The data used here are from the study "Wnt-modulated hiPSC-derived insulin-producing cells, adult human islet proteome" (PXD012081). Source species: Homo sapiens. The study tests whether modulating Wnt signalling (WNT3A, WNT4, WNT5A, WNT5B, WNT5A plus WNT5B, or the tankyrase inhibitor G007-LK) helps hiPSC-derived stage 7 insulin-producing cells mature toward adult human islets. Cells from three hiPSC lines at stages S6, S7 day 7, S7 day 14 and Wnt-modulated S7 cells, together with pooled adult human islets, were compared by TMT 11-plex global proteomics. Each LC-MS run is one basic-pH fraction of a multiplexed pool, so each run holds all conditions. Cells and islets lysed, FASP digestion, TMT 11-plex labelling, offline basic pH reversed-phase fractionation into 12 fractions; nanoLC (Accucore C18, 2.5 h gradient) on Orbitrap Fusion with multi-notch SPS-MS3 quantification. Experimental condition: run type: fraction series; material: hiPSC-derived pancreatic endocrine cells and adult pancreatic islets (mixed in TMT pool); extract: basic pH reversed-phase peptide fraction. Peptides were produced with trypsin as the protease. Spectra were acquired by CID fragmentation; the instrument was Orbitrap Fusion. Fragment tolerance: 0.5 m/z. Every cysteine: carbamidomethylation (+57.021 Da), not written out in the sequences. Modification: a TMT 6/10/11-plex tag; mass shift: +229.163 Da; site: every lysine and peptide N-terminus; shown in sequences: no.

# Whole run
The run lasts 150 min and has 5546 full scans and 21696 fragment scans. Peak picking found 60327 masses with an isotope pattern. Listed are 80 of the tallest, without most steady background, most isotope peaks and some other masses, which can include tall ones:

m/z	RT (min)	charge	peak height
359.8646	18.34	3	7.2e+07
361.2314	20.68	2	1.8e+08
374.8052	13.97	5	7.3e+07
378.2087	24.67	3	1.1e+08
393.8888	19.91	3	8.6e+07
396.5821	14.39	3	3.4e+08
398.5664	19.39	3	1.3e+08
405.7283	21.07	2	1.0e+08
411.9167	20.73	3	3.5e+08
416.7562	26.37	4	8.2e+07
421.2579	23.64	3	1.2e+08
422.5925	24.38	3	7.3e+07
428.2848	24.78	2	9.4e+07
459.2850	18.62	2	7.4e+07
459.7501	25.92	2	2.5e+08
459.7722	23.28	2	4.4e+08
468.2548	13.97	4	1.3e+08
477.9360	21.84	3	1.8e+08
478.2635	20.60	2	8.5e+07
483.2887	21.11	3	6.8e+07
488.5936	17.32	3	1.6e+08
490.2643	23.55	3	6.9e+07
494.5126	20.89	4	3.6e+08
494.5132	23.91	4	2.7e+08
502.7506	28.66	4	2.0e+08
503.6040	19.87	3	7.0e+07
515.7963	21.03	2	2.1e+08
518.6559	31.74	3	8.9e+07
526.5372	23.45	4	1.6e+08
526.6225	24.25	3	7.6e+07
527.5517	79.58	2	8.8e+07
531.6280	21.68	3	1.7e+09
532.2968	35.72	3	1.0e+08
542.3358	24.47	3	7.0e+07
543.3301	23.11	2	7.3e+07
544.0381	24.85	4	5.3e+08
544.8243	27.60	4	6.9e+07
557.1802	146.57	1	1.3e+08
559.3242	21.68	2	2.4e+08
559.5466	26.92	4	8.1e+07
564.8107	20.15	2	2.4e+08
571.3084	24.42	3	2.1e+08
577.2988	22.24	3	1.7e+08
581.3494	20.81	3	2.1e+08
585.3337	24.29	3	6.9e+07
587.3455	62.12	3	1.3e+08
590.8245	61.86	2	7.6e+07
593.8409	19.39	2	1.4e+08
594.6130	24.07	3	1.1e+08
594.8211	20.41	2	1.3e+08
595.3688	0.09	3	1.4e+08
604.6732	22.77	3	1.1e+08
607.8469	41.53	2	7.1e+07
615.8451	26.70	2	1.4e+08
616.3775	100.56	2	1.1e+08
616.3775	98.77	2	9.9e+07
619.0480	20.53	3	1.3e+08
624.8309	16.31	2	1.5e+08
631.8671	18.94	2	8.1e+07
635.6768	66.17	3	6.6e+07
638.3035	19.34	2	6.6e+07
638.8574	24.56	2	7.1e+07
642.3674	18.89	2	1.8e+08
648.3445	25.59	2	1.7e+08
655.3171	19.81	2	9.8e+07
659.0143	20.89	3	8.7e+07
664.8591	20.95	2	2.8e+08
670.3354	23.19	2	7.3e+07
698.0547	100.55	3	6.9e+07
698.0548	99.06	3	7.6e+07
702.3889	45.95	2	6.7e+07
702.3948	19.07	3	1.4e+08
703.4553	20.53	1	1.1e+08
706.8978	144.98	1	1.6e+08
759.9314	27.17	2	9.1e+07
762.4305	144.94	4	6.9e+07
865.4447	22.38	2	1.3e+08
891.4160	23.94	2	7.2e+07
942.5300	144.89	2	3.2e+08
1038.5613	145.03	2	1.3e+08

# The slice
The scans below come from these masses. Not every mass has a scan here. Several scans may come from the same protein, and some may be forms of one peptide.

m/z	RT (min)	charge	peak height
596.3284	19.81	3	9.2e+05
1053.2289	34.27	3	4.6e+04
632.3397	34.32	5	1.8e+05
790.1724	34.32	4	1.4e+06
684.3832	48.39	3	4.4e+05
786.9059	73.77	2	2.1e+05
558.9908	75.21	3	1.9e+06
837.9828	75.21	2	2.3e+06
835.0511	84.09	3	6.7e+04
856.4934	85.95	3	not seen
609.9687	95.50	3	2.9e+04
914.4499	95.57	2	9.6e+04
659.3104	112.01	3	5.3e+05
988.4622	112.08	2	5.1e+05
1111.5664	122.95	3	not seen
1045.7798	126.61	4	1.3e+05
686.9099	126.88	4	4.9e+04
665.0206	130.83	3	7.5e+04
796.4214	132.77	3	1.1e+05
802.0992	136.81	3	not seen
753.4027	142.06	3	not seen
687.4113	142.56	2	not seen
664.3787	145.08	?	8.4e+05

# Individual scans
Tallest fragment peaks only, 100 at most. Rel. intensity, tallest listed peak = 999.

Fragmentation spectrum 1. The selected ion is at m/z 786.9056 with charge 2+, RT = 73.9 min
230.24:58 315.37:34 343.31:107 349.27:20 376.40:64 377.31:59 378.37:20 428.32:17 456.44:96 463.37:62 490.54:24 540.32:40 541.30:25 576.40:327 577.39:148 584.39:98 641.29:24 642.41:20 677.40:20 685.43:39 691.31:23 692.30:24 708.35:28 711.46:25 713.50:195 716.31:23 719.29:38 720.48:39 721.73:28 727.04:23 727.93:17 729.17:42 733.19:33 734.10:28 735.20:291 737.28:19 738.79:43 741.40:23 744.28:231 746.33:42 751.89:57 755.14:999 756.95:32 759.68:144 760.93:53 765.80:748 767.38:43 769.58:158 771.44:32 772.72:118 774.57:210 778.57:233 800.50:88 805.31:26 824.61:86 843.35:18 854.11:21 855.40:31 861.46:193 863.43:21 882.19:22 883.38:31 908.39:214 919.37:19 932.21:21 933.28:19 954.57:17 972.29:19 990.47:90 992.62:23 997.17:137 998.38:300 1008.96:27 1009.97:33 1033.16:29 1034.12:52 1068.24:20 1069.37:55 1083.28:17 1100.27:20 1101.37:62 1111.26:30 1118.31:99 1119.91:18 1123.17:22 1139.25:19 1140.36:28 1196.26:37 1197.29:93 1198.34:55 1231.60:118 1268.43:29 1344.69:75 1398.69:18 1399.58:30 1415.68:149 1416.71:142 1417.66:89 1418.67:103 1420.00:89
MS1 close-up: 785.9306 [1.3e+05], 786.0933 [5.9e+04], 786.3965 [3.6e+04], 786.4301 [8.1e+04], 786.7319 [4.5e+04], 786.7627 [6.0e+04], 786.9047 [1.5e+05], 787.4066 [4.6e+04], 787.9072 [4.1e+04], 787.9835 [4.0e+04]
Peaks accounted for: 576.40 is y5, 691.31 is y6, 540.32 is b2, 641.29 is b3, 769.58 is b4, 1398.69 is b10, 349.27 is a1, 741.40 is a4, 577.39 is y5 iso1
ID: FYTQLDAAQMR - 0.90

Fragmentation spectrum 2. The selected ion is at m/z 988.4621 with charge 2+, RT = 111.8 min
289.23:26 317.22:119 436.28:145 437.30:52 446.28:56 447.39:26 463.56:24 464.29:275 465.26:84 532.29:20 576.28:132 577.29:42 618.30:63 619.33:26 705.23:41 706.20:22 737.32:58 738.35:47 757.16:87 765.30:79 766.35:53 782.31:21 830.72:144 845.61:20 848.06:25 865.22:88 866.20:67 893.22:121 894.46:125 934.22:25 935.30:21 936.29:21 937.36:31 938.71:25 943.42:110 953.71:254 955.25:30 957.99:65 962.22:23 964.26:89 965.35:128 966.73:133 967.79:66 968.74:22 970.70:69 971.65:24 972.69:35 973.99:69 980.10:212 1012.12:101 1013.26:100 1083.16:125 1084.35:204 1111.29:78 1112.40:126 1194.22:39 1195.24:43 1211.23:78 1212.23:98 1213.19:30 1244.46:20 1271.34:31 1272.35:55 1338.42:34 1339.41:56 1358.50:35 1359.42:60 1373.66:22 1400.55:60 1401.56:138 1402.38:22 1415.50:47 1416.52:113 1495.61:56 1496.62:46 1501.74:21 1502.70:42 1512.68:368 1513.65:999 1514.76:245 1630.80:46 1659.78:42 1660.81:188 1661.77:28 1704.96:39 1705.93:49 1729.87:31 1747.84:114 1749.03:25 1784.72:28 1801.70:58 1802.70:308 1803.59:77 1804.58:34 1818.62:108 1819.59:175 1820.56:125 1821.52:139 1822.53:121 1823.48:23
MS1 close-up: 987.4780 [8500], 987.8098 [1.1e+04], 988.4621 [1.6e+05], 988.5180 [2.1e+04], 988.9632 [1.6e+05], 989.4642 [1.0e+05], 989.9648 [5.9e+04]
Peaks accounted for: 576.28 is y5, 705.23 is y6, 865.22 is y7, 1358.50 is y11, 1512.68 is y13, 757.16 is y13^2, 1659.78 is y14, 830.72 is y14^2, 317.22 is b1, 464.29 is b2, 618.30 is b4, 765.30 is b5, 1400.55 is b10, 1501.74 is b11, 1801.70 is b14, 1495.61 is y13-17, 446.28 is b2-18, 1784.72 is b14-17, 289.23 is a1, 436.28 is a2, 465.26 is b2 iso1, 577.29 is y5 iso1, 619.33 is b4 iso1, 706.20 is y6 iso1, 1496.62 is y13-17 iso1
ID: SFPGFQAFCETQGDR - 0.99

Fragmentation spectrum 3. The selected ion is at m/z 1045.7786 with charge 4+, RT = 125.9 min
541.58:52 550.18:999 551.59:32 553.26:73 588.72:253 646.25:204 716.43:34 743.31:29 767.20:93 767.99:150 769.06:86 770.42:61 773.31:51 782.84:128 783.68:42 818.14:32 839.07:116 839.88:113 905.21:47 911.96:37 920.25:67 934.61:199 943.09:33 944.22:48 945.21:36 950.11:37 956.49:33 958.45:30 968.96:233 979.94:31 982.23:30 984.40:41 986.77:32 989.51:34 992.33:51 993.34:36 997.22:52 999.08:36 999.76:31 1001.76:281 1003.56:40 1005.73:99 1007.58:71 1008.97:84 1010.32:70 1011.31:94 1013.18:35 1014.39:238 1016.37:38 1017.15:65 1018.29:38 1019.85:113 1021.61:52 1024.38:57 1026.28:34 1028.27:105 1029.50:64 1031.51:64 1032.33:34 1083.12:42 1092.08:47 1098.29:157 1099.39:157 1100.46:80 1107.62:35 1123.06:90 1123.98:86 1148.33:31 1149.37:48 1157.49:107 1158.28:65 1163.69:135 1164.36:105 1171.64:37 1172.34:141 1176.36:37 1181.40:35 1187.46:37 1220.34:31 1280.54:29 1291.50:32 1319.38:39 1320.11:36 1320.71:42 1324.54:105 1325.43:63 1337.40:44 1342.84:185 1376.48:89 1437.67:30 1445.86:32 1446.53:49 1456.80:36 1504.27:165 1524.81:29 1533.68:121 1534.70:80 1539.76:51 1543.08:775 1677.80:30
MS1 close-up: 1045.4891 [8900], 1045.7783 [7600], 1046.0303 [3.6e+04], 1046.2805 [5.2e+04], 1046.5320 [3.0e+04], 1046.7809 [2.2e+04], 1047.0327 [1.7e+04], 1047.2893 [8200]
Peaks accounted for: 646.25 is y3, 743.31 is y4, 1098.29 is y8, 550.18 is y8^2, 1543.08 is y13, 1123.06 is y19^2, 1324.54 is y22^2, 588.72 is b6^2, 1533.68 is b9, 767.20 is b9^2, 1157.49 is b15^2 or b6-18, 1534.70 is b9 iso1
ID: LNVFKN[Deamidated]DQDTWDYTNPNLSGQGDPGSNPNKR - 0.45; LN[Deamidated]VFKNDQDTWDYTNPNLSGQGDPGSNPNKR - 0.30; LNVFKNDQ[Deamidated]DTWDYTNPNLSGQGDPGSNPNKR - 0.05
The peaks do not settle the modification site.

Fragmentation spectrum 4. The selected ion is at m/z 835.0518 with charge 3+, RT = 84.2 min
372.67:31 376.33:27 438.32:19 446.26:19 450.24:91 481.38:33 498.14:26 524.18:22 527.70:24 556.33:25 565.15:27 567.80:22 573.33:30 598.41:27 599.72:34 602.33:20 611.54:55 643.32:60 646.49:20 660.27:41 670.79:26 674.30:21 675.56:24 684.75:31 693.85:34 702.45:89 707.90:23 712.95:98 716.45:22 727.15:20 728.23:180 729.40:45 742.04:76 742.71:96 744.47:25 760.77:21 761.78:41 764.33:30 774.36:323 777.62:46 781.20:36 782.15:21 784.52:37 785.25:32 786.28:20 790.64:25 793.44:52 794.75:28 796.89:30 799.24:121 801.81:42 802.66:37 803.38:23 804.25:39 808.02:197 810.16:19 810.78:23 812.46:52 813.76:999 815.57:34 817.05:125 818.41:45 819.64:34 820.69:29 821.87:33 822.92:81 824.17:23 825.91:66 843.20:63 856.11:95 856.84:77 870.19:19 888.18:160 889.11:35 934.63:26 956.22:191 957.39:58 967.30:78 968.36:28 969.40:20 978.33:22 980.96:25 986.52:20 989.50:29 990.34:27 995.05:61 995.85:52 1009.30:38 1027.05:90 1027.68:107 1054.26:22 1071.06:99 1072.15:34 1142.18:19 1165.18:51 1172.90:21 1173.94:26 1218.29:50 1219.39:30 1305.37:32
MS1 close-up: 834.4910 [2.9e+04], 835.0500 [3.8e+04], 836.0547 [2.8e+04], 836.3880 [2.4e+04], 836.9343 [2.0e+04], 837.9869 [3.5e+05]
Peaks accounted for: 450.24 is y3, 565.15 is y4, 728.23 is y5, 843.20 is y6, 956.22 is y7, 1071.06 is y8, 1305.37 is y10, 774.36 is b12^2, 888.18 is b14^2, 1027.68 is b16^2, 729.40 is y5 iso1, 957.39 is y7 iso1, 1072.15 is y8 iso1
ID: RSAAEM[Oxidation]YGSSFDLDYDFQR - 0.99

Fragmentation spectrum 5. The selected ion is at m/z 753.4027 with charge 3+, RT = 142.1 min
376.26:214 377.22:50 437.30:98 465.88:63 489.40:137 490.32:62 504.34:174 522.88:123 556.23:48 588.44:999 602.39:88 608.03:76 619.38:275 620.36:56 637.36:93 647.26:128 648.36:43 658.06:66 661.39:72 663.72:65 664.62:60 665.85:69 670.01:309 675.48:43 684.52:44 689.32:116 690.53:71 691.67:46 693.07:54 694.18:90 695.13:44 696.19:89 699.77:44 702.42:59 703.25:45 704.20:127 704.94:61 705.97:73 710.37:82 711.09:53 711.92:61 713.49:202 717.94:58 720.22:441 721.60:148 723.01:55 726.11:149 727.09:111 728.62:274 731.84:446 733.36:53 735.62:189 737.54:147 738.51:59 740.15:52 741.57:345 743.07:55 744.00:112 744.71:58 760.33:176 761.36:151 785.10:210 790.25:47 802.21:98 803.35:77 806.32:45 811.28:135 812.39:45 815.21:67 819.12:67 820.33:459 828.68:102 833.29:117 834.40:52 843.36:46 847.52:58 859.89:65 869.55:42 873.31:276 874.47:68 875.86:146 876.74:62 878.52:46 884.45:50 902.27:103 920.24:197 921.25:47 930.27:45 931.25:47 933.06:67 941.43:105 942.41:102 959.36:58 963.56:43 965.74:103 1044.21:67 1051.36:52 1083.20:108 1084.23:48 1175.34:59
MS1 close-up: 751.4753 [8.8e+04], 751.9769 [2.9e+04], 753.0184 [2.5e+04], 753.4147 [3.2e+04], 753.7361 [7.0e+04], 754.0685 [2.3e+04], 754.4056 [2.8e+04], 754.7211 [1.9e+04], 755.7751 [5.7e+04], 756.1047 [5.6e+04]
Peaks accounted for: 376.26 is y1, 504.34 is y2, 619.38 is y3, 720.22 is y4, 833.29 is y5, 920.24 is y6, 941.43 is y15^2, 647.26 is b4, 760.33 is b5, 873.31 is b6, 522.88 is b8^2, 588.44 is b9^2, 670.01 is b10^2, 713.49 is b11^2, 820.33 is b13^2, 620.36 is y3 iso1, 648.36 is b4 iso1, 834.40 is y5 iso1, 874.47 is b6 iso1, 921.25 is y6 iso1
ID: M[Oxidation]AAQIIGNMYSLTDQK - 0.99

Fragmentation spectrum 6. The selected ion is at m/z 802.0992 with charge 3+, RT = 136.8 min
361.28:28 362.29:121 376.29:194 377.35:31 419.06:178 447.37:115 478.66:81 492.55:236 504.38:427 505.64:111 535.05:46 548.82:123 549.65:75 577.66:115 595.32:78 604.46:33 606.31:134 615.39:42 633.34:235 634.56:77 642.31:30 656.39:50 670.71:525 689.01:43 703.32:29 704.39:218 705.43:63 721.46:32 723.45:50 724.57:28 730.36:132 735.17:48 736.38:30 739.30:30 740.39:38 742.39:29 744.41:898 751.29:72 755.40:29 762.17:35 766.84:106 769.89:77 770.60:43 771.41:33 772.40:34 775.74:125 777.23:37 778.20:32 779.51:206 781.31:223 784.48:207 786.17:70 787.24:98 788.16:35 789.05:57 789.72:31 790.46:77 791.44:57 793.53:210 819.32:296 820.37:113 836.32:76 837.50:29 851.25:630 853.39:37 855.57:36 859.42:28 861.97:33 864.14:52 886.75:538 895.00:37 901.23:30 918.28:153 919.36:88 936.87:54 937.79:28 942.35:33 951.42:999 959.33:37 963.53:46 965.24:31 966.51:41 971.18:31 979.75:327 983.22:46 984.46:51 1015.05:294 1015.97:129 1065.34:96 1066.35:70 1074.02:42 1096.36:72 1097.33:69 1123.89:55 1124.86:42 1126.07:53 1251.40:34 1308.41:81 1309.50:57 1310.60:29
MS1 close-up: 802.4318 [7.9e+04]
Peaks accounted for: 376.29 is y1, 447.37 is y2, 504.38 is y3, 633.34 is y4, 704.39 is y5, 819.32 is y6, 918.28 is y7, 1065.34 is y8, 1308.41 is y11, 361.28 is b1, 595.32 is b3, 723.45 is b4, 362.29 is b4^2, 836.32 is b5, 419.06 is b5^2, 492.55 is b6^2, 548.82 is b7^2, 577.66 is b8^2, 606.31 is b9^2, 670.71 is b10^2, 793.53 is b12^2, 851.25 is b13^2, 886.75 is b14^2, 951.42 is b15^2, 979.75 is b16^2, 1015.05 is b17^2, 377.35 is y1 iso1, 724.57 is b4 iso1, 820.37 is y6 iso1, 837.50 is b5 iso1, 919.36 is y7 iso1, 1066.35 is y8 iso1, 1309.50 is y11 iso1
ID: MPHQLFIGGEFVDAEGAK - 0.99

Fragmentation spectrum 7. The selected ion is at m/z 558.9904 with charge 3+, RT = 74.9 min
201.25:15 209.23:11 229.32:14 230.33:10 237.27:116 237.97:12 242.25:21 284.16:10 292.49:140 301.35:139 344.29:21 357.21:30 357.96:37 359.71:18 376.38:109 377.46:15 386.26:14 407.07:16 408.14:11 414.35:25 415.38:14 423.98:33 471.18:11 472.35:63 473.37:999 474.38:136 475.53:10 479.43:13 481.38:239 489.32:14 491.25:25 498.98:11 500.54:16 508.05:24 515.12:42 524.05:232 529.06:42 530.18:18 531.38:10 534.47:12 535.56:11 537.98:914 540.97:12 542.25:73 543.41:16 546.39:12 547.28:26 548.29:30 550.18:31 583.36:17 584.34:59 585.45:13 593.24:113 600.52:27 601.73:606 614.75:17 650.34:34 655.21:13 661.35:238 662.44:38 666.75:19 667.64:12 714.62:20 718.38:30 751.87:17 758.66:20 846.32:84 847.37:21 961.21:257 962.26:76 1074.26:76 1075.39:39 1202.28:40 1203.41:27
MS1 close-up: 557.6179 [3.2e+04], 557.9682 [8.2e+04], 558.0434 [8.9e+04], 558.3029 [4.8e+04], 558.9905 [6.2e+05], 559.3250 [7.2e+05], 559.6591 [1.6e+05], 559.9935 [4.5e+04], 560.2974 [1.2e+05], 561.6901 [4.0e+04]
Peaks accounted for: 376.38 is y1, 473.37 is y2, 237.27 is y2^2, 301.35 is y3^2, 508.05 is y7^2, 344.29 is b1, 491.25 is b2, 548.29 is b3, 661.35 is b4, 718.38 is b5, 846.32 is b6, 423.98 is b6^2, 961.21 is b7, 481.38 is b7^2, 537.98 is b8^2, 601.73 is b9^2, 650.34 is b10^2, 472.35 is b7-18^2, 593.24 is y9^2 or b9-18^2, 377.46 is y1 iso1, 474.38 is y2 iso1, 662.44 is b4 iso1, 847.37 is b6 iso1, 962.26 is b7 iso1
ID: NFGIGQDIQPK - 0.99

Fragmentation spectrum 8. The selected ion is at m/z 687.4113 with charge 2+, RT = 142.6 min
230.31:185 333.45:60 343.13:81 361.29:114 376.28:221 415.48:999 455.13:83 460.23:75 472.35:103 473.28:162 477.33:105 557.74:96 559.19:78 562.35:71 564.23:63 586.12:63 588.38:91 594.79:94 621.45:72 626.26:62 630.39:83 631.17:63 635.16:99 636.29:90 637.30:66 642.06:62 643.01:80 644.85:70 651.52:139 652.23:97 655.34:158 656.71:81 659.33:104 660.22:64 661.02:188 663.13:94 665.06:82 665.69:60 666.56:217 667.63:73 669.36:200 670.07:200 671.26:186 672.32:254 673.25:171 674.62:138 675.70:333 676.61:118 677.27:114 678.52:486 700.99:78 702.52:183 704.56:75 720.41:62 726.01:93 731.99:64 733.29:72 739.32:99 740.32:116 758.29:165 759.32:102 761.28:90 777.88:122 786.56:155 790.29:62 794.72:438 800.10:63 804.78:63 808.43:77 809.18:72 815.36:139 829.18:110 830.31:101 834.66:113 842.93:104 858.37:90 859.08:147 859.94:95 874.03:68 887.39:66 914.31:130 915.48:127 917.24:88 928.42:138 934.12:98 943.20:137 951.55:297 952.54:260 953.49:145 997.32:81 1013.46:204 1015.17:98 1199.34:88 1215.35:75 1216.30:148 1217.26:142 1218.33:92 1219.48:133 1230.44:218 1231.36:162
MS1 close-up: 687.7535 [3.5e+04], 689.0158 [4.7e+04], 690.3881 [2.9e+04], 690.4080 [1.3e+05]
Peaks accounted for: 559.19 is y5, 672.32 is y6, 786.56 is y7, 1013.46 is y9, 361.29 is b1, 460.23 is b2, 588.38 is b3, 702.52 is b4, 815.36 is b5, 928.42 is b6, 678.52 is precursor-18^2
ID: MVQNLLSLAR - 0.90

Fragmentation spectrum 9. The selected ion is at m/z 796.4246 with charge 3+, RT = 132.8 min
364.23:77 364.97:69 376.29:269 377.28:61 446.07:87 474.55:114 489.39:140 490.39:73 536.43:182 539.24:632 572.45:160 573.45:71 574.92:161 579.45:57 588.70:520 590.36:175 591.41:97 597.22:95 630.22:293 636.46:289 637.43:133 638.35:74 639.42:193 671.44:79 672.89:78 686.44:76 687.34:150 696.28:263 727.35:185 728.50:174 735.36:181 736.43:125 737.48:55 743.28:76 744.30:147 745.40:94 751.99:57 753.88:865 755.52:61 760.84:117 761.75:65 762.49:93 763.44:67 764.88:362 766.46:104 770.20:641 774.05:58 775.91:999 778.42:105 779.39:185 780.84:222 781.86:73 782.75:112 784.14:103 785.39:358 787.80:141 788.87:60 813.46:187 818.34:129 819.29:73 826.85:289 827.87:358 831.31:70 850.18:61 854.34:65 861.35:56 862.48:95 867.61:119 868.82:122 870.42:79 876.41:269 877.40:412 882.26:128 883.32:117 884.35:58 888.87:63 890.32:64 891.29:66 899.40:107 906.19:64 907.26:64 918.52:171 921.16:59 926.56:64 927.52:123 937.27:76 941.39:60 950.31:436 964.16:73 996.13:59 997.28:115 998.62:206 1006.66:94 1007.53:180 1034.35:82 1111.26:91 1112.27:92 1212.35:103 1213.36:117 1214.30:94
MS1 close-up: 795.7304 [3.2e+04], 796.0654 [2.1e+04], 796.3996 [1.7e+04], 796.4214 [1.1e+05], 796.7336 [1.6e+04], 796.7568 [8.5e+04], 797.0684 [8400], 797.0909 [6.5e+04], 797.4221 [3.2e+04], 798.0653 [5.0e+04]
Peaks accounted for: 376.29 is y1, 489.39 is y2, 636.46 is y3, 735.36 is y4, 899.40 is y13^2, 590.36 is b4, 727.35 is b5, 364.23 is b5^2, 539.24 is b8^2, 588.70 is b9^2, 826.85 is b13^2, 876.41 is b14^2, 950.31 is b15^2, 1006.66 is b16^2, 377.28 is y1 iso1, 637.43 is y3 iso1
ID: GGFVHYGEVTNDFVM[Oxidation]LK - 0.99

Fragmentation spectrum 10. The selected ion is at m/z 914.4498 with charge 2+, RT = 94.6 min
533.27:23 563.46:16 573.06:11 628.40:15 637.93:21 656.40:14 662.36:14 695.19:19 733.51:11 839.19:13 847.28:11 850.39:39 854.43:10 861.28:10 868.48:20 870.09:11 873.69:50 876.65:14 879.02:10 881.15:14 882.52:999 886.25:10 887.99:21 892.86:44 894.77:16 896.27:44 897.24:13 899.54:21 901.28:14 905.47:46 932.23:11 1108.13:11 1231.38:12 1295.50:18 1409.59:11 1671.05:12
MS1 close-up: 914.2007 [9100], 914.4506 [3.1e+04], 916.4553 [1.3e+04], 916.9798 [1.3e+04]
Peaks accounted for: 533.27 is y4, 662.36 is y5, 896.27 is y7, 656.40 is b4, 905.47 is precursor-18^2, 897.24 is y7 iso1
ID: AQNIM[Oxidation]ESFENPFR - 0.90

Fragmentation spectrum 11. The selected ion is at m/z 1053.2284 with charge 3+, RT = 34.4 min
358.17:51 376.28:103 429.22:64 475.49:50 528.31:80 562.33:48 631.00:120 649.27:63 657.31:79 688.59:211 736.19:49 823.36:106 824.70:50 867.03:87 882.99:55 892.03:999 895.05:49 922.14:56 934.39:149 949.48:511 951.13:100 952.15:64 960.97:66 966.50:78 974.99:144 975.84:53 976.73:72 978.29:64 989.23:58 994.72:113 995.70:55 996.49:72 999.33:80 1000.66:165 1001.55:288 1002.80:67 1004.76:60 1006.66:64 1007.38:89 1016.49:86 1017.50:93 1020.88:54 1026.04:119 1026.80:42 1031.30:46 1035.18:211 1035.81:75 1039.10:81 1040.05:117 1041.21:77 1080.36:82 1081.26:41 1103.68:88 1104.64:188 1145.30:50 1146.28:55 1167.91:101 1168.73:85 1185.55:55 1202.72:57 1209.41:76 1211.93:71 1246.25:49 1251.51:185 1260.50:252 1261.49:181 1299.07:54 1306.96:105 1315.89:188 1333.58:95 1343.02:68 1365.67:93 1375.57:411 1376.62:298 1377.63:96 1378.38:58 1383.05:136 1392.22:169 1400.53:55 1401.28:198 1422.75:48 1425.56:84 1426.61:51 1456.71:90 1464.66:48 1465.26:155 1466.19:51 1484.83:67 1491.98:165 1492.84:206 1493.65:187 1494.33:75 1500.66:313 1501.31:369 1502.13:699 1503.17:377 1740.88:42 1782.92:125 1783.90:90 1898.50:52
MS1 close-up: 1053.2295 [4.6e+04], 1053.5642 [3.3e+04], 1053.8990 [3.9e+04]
Peaks accounted for: 376.28 is y1, 475.49 is y2, 562.33 is y3, 649.27 is y4, 823.36 is y6, 1080.36 is y8, 1425.56 is y11, 1782.92 is y12, 892.03 is y12^2, 949.48 is y13^2, 1007.38 is y14^2, 1185.55 is y15^2, 1251.51 is y16^2, 1315.89 is y17^2, 1365.67 is y18^2, 358.17 is b1, 429.22 is b2, 528.31 is b3, 657.31 is b4, 1260.50 is b7, 631.00 is b7^2, 1375.57 is b8, 688.59 is b8^2, 867.03 is b9^2, 974.99 is b11^2, 1040.05 is b12^2, 1167.91 is b14^2, 1211.93 is b15^2, 882.99 is y12-18^2, 1202.72 is b15-18^2, 1246.25 is b16-18^2, 934.39 is y19^3 or y7-17, 1081.26 is y8 iso1, 1261.49 is b7 iso1, 1376.62 is b8 iso1, 1426.61 is y11 iso1, 1783.90 is y12 iso1
ID: QAVEMKN[Deamidated]DKSEEEQSSSSVK - 0.99

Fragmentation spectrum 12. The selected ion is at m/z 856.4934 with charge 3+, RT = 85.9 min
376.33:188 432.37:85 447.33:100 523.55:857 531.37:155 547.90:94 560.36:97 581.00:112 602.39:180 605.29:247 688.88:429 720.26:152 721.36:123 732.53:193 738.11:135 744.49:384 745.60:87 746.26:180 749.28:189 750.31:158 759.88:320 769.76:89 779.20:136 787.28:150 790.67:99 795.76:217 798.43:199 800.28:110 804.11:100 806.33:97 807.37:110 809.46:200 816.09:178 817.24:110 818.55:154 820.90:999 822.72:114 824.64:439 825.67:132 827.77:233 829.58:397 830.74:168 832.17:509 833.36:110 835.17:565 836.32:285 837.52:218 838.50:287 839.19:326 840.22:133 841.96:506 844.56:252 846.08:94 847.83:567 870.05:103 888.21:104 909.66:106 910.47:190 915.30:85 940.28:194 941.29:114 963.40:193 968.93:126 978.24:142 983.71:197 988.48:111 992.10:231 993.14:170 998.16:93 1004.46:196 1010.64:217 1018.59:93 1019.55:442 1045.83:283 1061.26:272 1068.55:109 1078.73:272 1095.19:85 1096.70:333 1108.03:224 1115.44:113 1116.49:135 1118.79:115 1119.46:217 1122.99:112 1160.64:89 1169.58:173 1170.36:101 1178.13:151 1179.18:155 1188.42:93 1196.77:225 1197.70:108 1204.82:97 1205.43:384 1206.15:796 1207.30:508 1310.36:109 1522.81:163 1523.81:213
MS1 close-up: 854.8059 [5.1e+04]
Peaks accounted for: 376.33 is y1, 447.33 is y2, 560.36 is y3, 1045.83 is y6, 523.55 is y6^2, 1160.64 is y7, 688.88 is y9^2, 746.26 is y10^2, 795.76 is y11^2, 983.71 is y14^2, 1019.55 is y15^2, 1068.55 is y16^2, 1119.46 is y17^2, 432.37 is b2, 531.37 is b3, 602.39 is b4, 1522.81 is b12, 968.93 is b14^2, 1004.46 is b15^2, 1061.26 is b16^2, 1096.70 is b17^2
ID: TTVAFTQVNSEDKGALAK - 0.99

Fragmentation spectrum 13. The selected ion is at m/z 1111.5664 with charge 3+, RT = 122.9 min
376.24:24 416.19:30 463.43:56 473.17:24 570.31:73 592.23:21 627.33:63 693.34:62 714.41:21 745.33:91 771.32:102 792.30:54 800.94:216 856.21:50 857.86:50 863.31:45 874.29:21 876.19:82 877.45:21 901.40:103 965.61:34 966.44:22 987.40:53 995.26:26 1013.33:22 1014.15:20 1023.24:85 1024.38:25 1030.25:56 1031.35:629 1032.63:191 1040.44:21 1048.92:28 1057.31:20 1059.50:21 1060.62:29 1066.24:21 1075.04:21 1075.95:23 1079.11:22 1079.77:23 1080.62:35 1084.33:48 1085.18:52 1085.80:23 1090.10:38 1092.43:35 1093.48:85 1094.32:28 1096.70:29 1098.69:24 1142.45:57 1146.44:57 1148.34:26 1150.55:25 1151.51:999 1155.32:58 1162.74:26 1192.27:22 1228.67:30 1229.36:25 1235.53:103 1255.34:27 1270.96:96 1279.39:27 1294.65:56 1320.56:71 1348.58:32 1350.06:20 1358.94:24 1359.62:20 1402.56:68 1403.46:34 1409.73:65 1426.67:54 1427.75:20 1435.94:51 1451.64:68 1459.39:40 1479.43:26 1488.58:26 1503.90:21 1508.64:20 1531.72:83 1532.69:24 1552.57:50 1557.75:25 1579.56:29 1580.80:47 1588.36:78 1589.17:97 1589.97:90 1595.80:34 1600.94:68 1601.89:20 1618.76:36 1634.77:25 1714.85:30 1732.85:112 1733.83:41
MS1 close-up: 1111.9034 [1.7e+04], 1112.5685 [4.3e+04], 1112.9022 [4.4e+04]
Peaks accounted for: 376.24 is y1, 592.23 is y3, 693.34 is y4, 792.30 is y5, 1031.35 is y8, 1503.90 is y10, 1600.94 is y11, 1714.85 is y12, 901.40 is y13^2, 1294.65 is y19^2, 1409.73 is y21^2, 1459.39 is y22^2, 416.19 is b2, 745.33 is b5, 876.19 is b6, 1023.24 is b7, 1402.56 is b10, 1531.72 is b11, 1618.76 is b12, 1732.85 is b13, 1151.51 is b16^2, 1235.53 is b18^2, 1270.96 is b19^2, 1320.56 is b20^2, 1092.43 is b8-18, 800.94 is b12-18^2 or y11^2, 1024.38 is b7 iso1, 1403.46 is b10 iso1, 1532.69 is b11 iso1, 1601.89 is y11 iso1, 1733.83 is b13 iso1
ID: GEVTEMFSYEESNPKDPAAVTESK - 0.99

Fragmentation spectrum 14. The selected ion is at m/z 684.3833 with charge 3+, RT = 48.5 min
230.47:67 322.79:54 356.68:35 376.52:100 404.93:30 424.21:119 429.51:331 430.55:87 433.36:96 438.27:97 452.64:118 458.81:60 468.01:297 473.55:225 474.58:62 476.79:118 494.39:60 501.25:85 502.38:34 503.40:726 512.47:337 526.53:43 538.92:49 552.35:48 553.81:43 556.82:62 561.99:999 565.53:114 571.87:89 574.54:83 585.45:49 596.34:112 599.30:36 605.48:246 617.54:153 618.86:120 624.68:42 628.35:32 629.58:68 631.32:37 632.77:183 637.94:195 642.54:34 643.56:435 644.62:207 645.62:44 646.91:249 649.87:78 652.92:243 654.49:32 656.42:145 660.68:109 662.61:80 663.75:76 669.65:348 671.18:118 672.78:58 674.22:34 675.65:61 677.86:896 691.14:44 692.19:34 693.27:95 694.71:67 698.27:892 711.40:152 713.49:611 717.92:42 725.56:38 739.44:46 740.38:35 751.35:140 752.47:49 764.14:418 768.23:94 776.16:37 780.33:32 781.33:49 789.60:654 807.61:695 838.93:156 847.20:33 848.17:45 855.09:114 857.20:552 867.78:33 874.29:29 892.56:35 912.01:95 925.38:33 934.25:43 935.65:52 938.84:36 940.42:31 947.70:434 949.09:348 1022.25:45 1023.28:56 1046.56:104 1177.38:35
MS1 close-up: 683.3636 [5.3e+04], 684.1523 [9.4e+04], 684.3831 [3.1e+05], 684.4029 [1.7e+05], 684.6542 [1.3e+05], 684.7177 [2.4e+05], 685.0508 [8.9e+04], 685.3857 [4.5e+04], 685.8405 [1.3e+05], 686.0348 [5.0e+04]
Peaks accounted for: 376.52 is y1, 473.55 is y2, 574.54 is y3, 711.40 is y10^2, 855.09 is y12^2, 503.40 is b2, 631.32 is b3, 632.77 is b8^2, 739.44 is b10^2, 838.93 is b12^2, 474.58 is y2 iso1
ID: LCQSRPYETITPK - 0.95

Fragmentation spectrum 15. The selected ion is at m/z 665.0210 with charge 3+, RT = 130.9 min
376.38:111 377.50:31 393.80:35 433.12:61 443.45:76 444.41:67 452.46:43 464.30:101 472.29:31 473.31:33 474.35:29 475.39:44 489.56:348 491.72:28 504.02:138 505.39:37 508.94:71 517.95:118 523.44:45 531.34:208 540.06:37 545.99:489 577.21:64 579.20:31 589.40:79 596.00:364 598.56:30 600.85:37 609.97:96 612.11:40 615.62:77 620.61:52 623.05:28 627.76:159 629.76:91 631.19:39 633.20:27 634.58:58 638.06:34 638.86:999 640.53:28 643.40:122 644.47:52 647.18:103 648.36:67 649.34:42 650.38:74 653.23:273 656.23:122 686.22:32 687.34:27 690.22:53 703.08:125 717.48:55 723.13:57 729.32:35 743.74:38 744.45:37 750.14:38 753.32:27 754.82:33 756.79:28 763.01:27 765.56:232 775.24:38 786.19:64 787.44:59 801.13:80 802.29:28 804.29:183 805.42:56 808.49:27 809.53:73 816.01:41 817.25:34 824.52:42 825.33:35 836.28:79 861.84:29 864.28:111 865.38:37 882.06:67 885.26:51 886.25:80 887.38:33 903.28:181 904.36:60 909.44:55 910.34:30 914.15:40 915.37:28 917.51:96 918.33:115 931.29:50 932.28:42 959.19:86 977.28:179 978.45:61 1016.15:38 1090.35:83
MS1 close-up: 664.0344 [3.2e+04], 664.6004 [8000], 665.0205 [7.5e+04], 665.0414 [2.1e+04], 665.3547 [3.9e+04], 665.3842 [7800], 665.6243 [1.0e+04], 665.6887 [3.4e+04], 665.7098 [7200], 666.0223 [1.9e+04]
Peaks accounted for: 690.22 is y6, 804.29 is y7, 903.28 is y8, 801.13 is y14^2, 864.28 is b5, 977.28 is b6, 1090.35 is b7, 545.99 is b7^2, 703.08 is b10^2, 643.40 is b9-18^2, 805.42 is y7 iso1, 865.38 is b5 iso1, 904.36 is y8 iso1, 978.45 is b6 iso1
ID: YINEN[Deamidated]LIVNTDELGR - 0.70; YIN[Deamidated]ENLIVNTDELGR - 0.20
The peaks do not settle the modification site.

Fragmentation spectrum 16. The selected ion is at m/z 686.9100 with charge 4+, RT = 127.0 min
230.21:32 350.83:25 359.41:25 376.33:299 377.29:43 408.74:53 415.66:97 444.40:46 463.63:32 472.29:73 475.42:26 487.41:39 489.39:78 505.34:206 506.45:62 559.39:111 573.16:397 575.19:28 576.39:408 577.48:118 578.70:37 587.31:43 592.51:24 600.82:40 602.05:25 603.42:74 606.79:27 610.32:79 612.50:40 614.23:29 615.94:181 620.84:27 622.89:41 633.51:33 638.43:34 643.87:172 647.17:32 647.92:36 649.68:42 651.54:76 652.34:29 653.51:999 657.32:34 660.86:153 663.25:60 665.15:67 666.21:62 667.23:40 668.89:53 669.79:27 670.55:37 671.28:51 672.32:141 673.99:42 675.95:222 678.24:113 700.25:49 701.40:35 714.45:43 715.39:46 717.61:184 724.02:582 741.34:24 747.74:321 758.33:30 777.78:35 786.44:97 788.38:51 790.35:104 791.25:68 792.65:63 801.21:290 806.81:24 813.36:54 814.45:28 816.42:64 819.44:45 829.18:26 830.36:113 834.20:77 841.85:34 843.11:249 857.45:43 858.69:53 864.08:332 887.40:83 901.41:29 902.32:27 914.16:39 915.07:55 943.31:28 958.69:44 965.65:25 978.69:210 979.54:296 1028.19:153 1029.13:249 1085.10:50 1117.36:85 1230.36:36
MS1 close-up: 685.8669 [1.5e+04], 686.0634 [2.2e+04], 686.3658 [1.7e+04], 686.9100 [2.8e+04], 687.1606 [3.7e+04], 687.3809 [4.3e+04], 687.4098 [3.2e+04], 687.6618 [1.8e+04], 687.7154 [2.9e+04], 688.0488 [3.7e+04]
Peaks accounted for: 376.33 is y1, 505.34 is y2, 576.39 is y3, 958.69 is y16^2, 587.31 is b1, 415.66 is b3^2, 979.54 is b14^2, 653.51 is b14^3, 724.02 is b16^3, 747.74 is b17^3, 559.39 is a1 or y3-17, 573.16 is y9^2 or b6^2, 672.32 is y4-17 or a2, 801.21 is y13^2 or b10^2, 377.29 is y1 iso1, 506.45 is y2 iso1, 577.48 is y3 iso1
ID: KLELSDNRVSGGLEVLAEK - 0.99

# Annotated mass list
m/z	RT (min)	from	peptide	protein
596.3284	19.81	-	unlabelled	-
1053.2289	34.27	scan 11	QAVEMKN[Deamidated]DKSEEEQSSSSVK	HNRNPC (or a close relative)
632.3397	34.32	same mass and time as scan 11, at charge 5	QAVEMKN[Deamidated]DKSEEEQSSSSVK	HNRNPC (or a close relative)
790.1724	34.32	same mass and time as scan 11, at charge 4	QAVEMKN[Deamidated]DKSEEEQSSSSVK	HNRNPC (or a close relative)
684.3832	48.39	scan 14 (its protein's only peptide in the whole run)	LCQSRPYETITPK	ZNF318 (rests on one peptide)
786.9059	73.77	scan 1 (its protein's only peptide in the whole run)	FYTQLDAAQMR	PAN3 (rests on one peptide)
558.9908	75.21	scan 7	NFGIGQDIQPK	RPL7A
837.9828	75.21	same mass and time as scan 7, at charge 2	NFGIGQDIQPK	RPL7A
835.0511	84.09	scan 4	RSAAEM[Oxidation]YGSSFDLDYDFQR	HNRNPC
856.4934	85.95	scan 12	TTVAFTQVNSEDKGALAK	RPL7A
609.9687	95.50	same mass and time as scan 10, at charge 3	AQNIM[Oxidation]ESFENPFR	EXOSC10
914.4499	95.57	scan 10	AQNIM[Oxidation]ESFENPFR	EXOSC10
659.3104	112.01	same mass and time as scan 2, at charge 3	SFPGFQAFCETQGDR	EXOSC10
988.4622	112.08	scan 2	SFPGFQAFCETQGDR	EXOSC10
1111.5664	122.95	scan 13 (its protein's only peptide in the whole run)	GEVTEMFSYEESNPKDPAAVTESK	HM13 (rests on one peptide)
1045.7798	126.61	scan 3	LNVFKN[Deamidated]DQDTWDYTNPNLSGQGDPGSNPNKR (site uncertain)	HNRNPL
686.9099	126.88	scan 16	KLELSDNRVSGGLEVLAEK	ANP32A
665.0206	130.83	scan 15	YINEN[Deamidated]LIVNTDELGR (site uncertain)	TCP1
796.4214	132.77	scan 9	GGFVHYGEVTNDFVM[Oxidation]LK	RPL3
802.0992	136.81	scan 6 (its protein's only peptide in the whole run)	MPHQLFIGGEFVDAEGAK	ALDH1L1 (rests on one peptide)
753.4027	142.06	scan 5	M[Oxidation]AAQIIGNMYSLTDQK	GCN1
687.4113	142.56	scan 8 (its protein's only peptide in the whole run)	MVQNLLSLAR	ZBED4 (rests on one peptide)
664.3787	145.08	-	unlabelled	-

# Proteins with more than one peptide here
- Scans 2 and 10: 2 peptides of Exosome complex component 10 (EXOSC10, Q01780). These scans cover residues 65-79 and 681-693 of its 885 residues.
- Scans 4 and 11: 2 peptides of Isoform C1 of Heterogeneous nuclear ribonucleoproteins C1/C2 (HNRNPC, P07910-2). These scans cover residues 99-117 and 211-230 of its 293 residues. 1 of the peptides could also come from a close relative.
- Scans 7 and 12: 2 peptides of Large ribosomal subunit protein eL8 (RPL7A, P62424). These scans cover residues 38-48 and 200-217 of its 266 residues.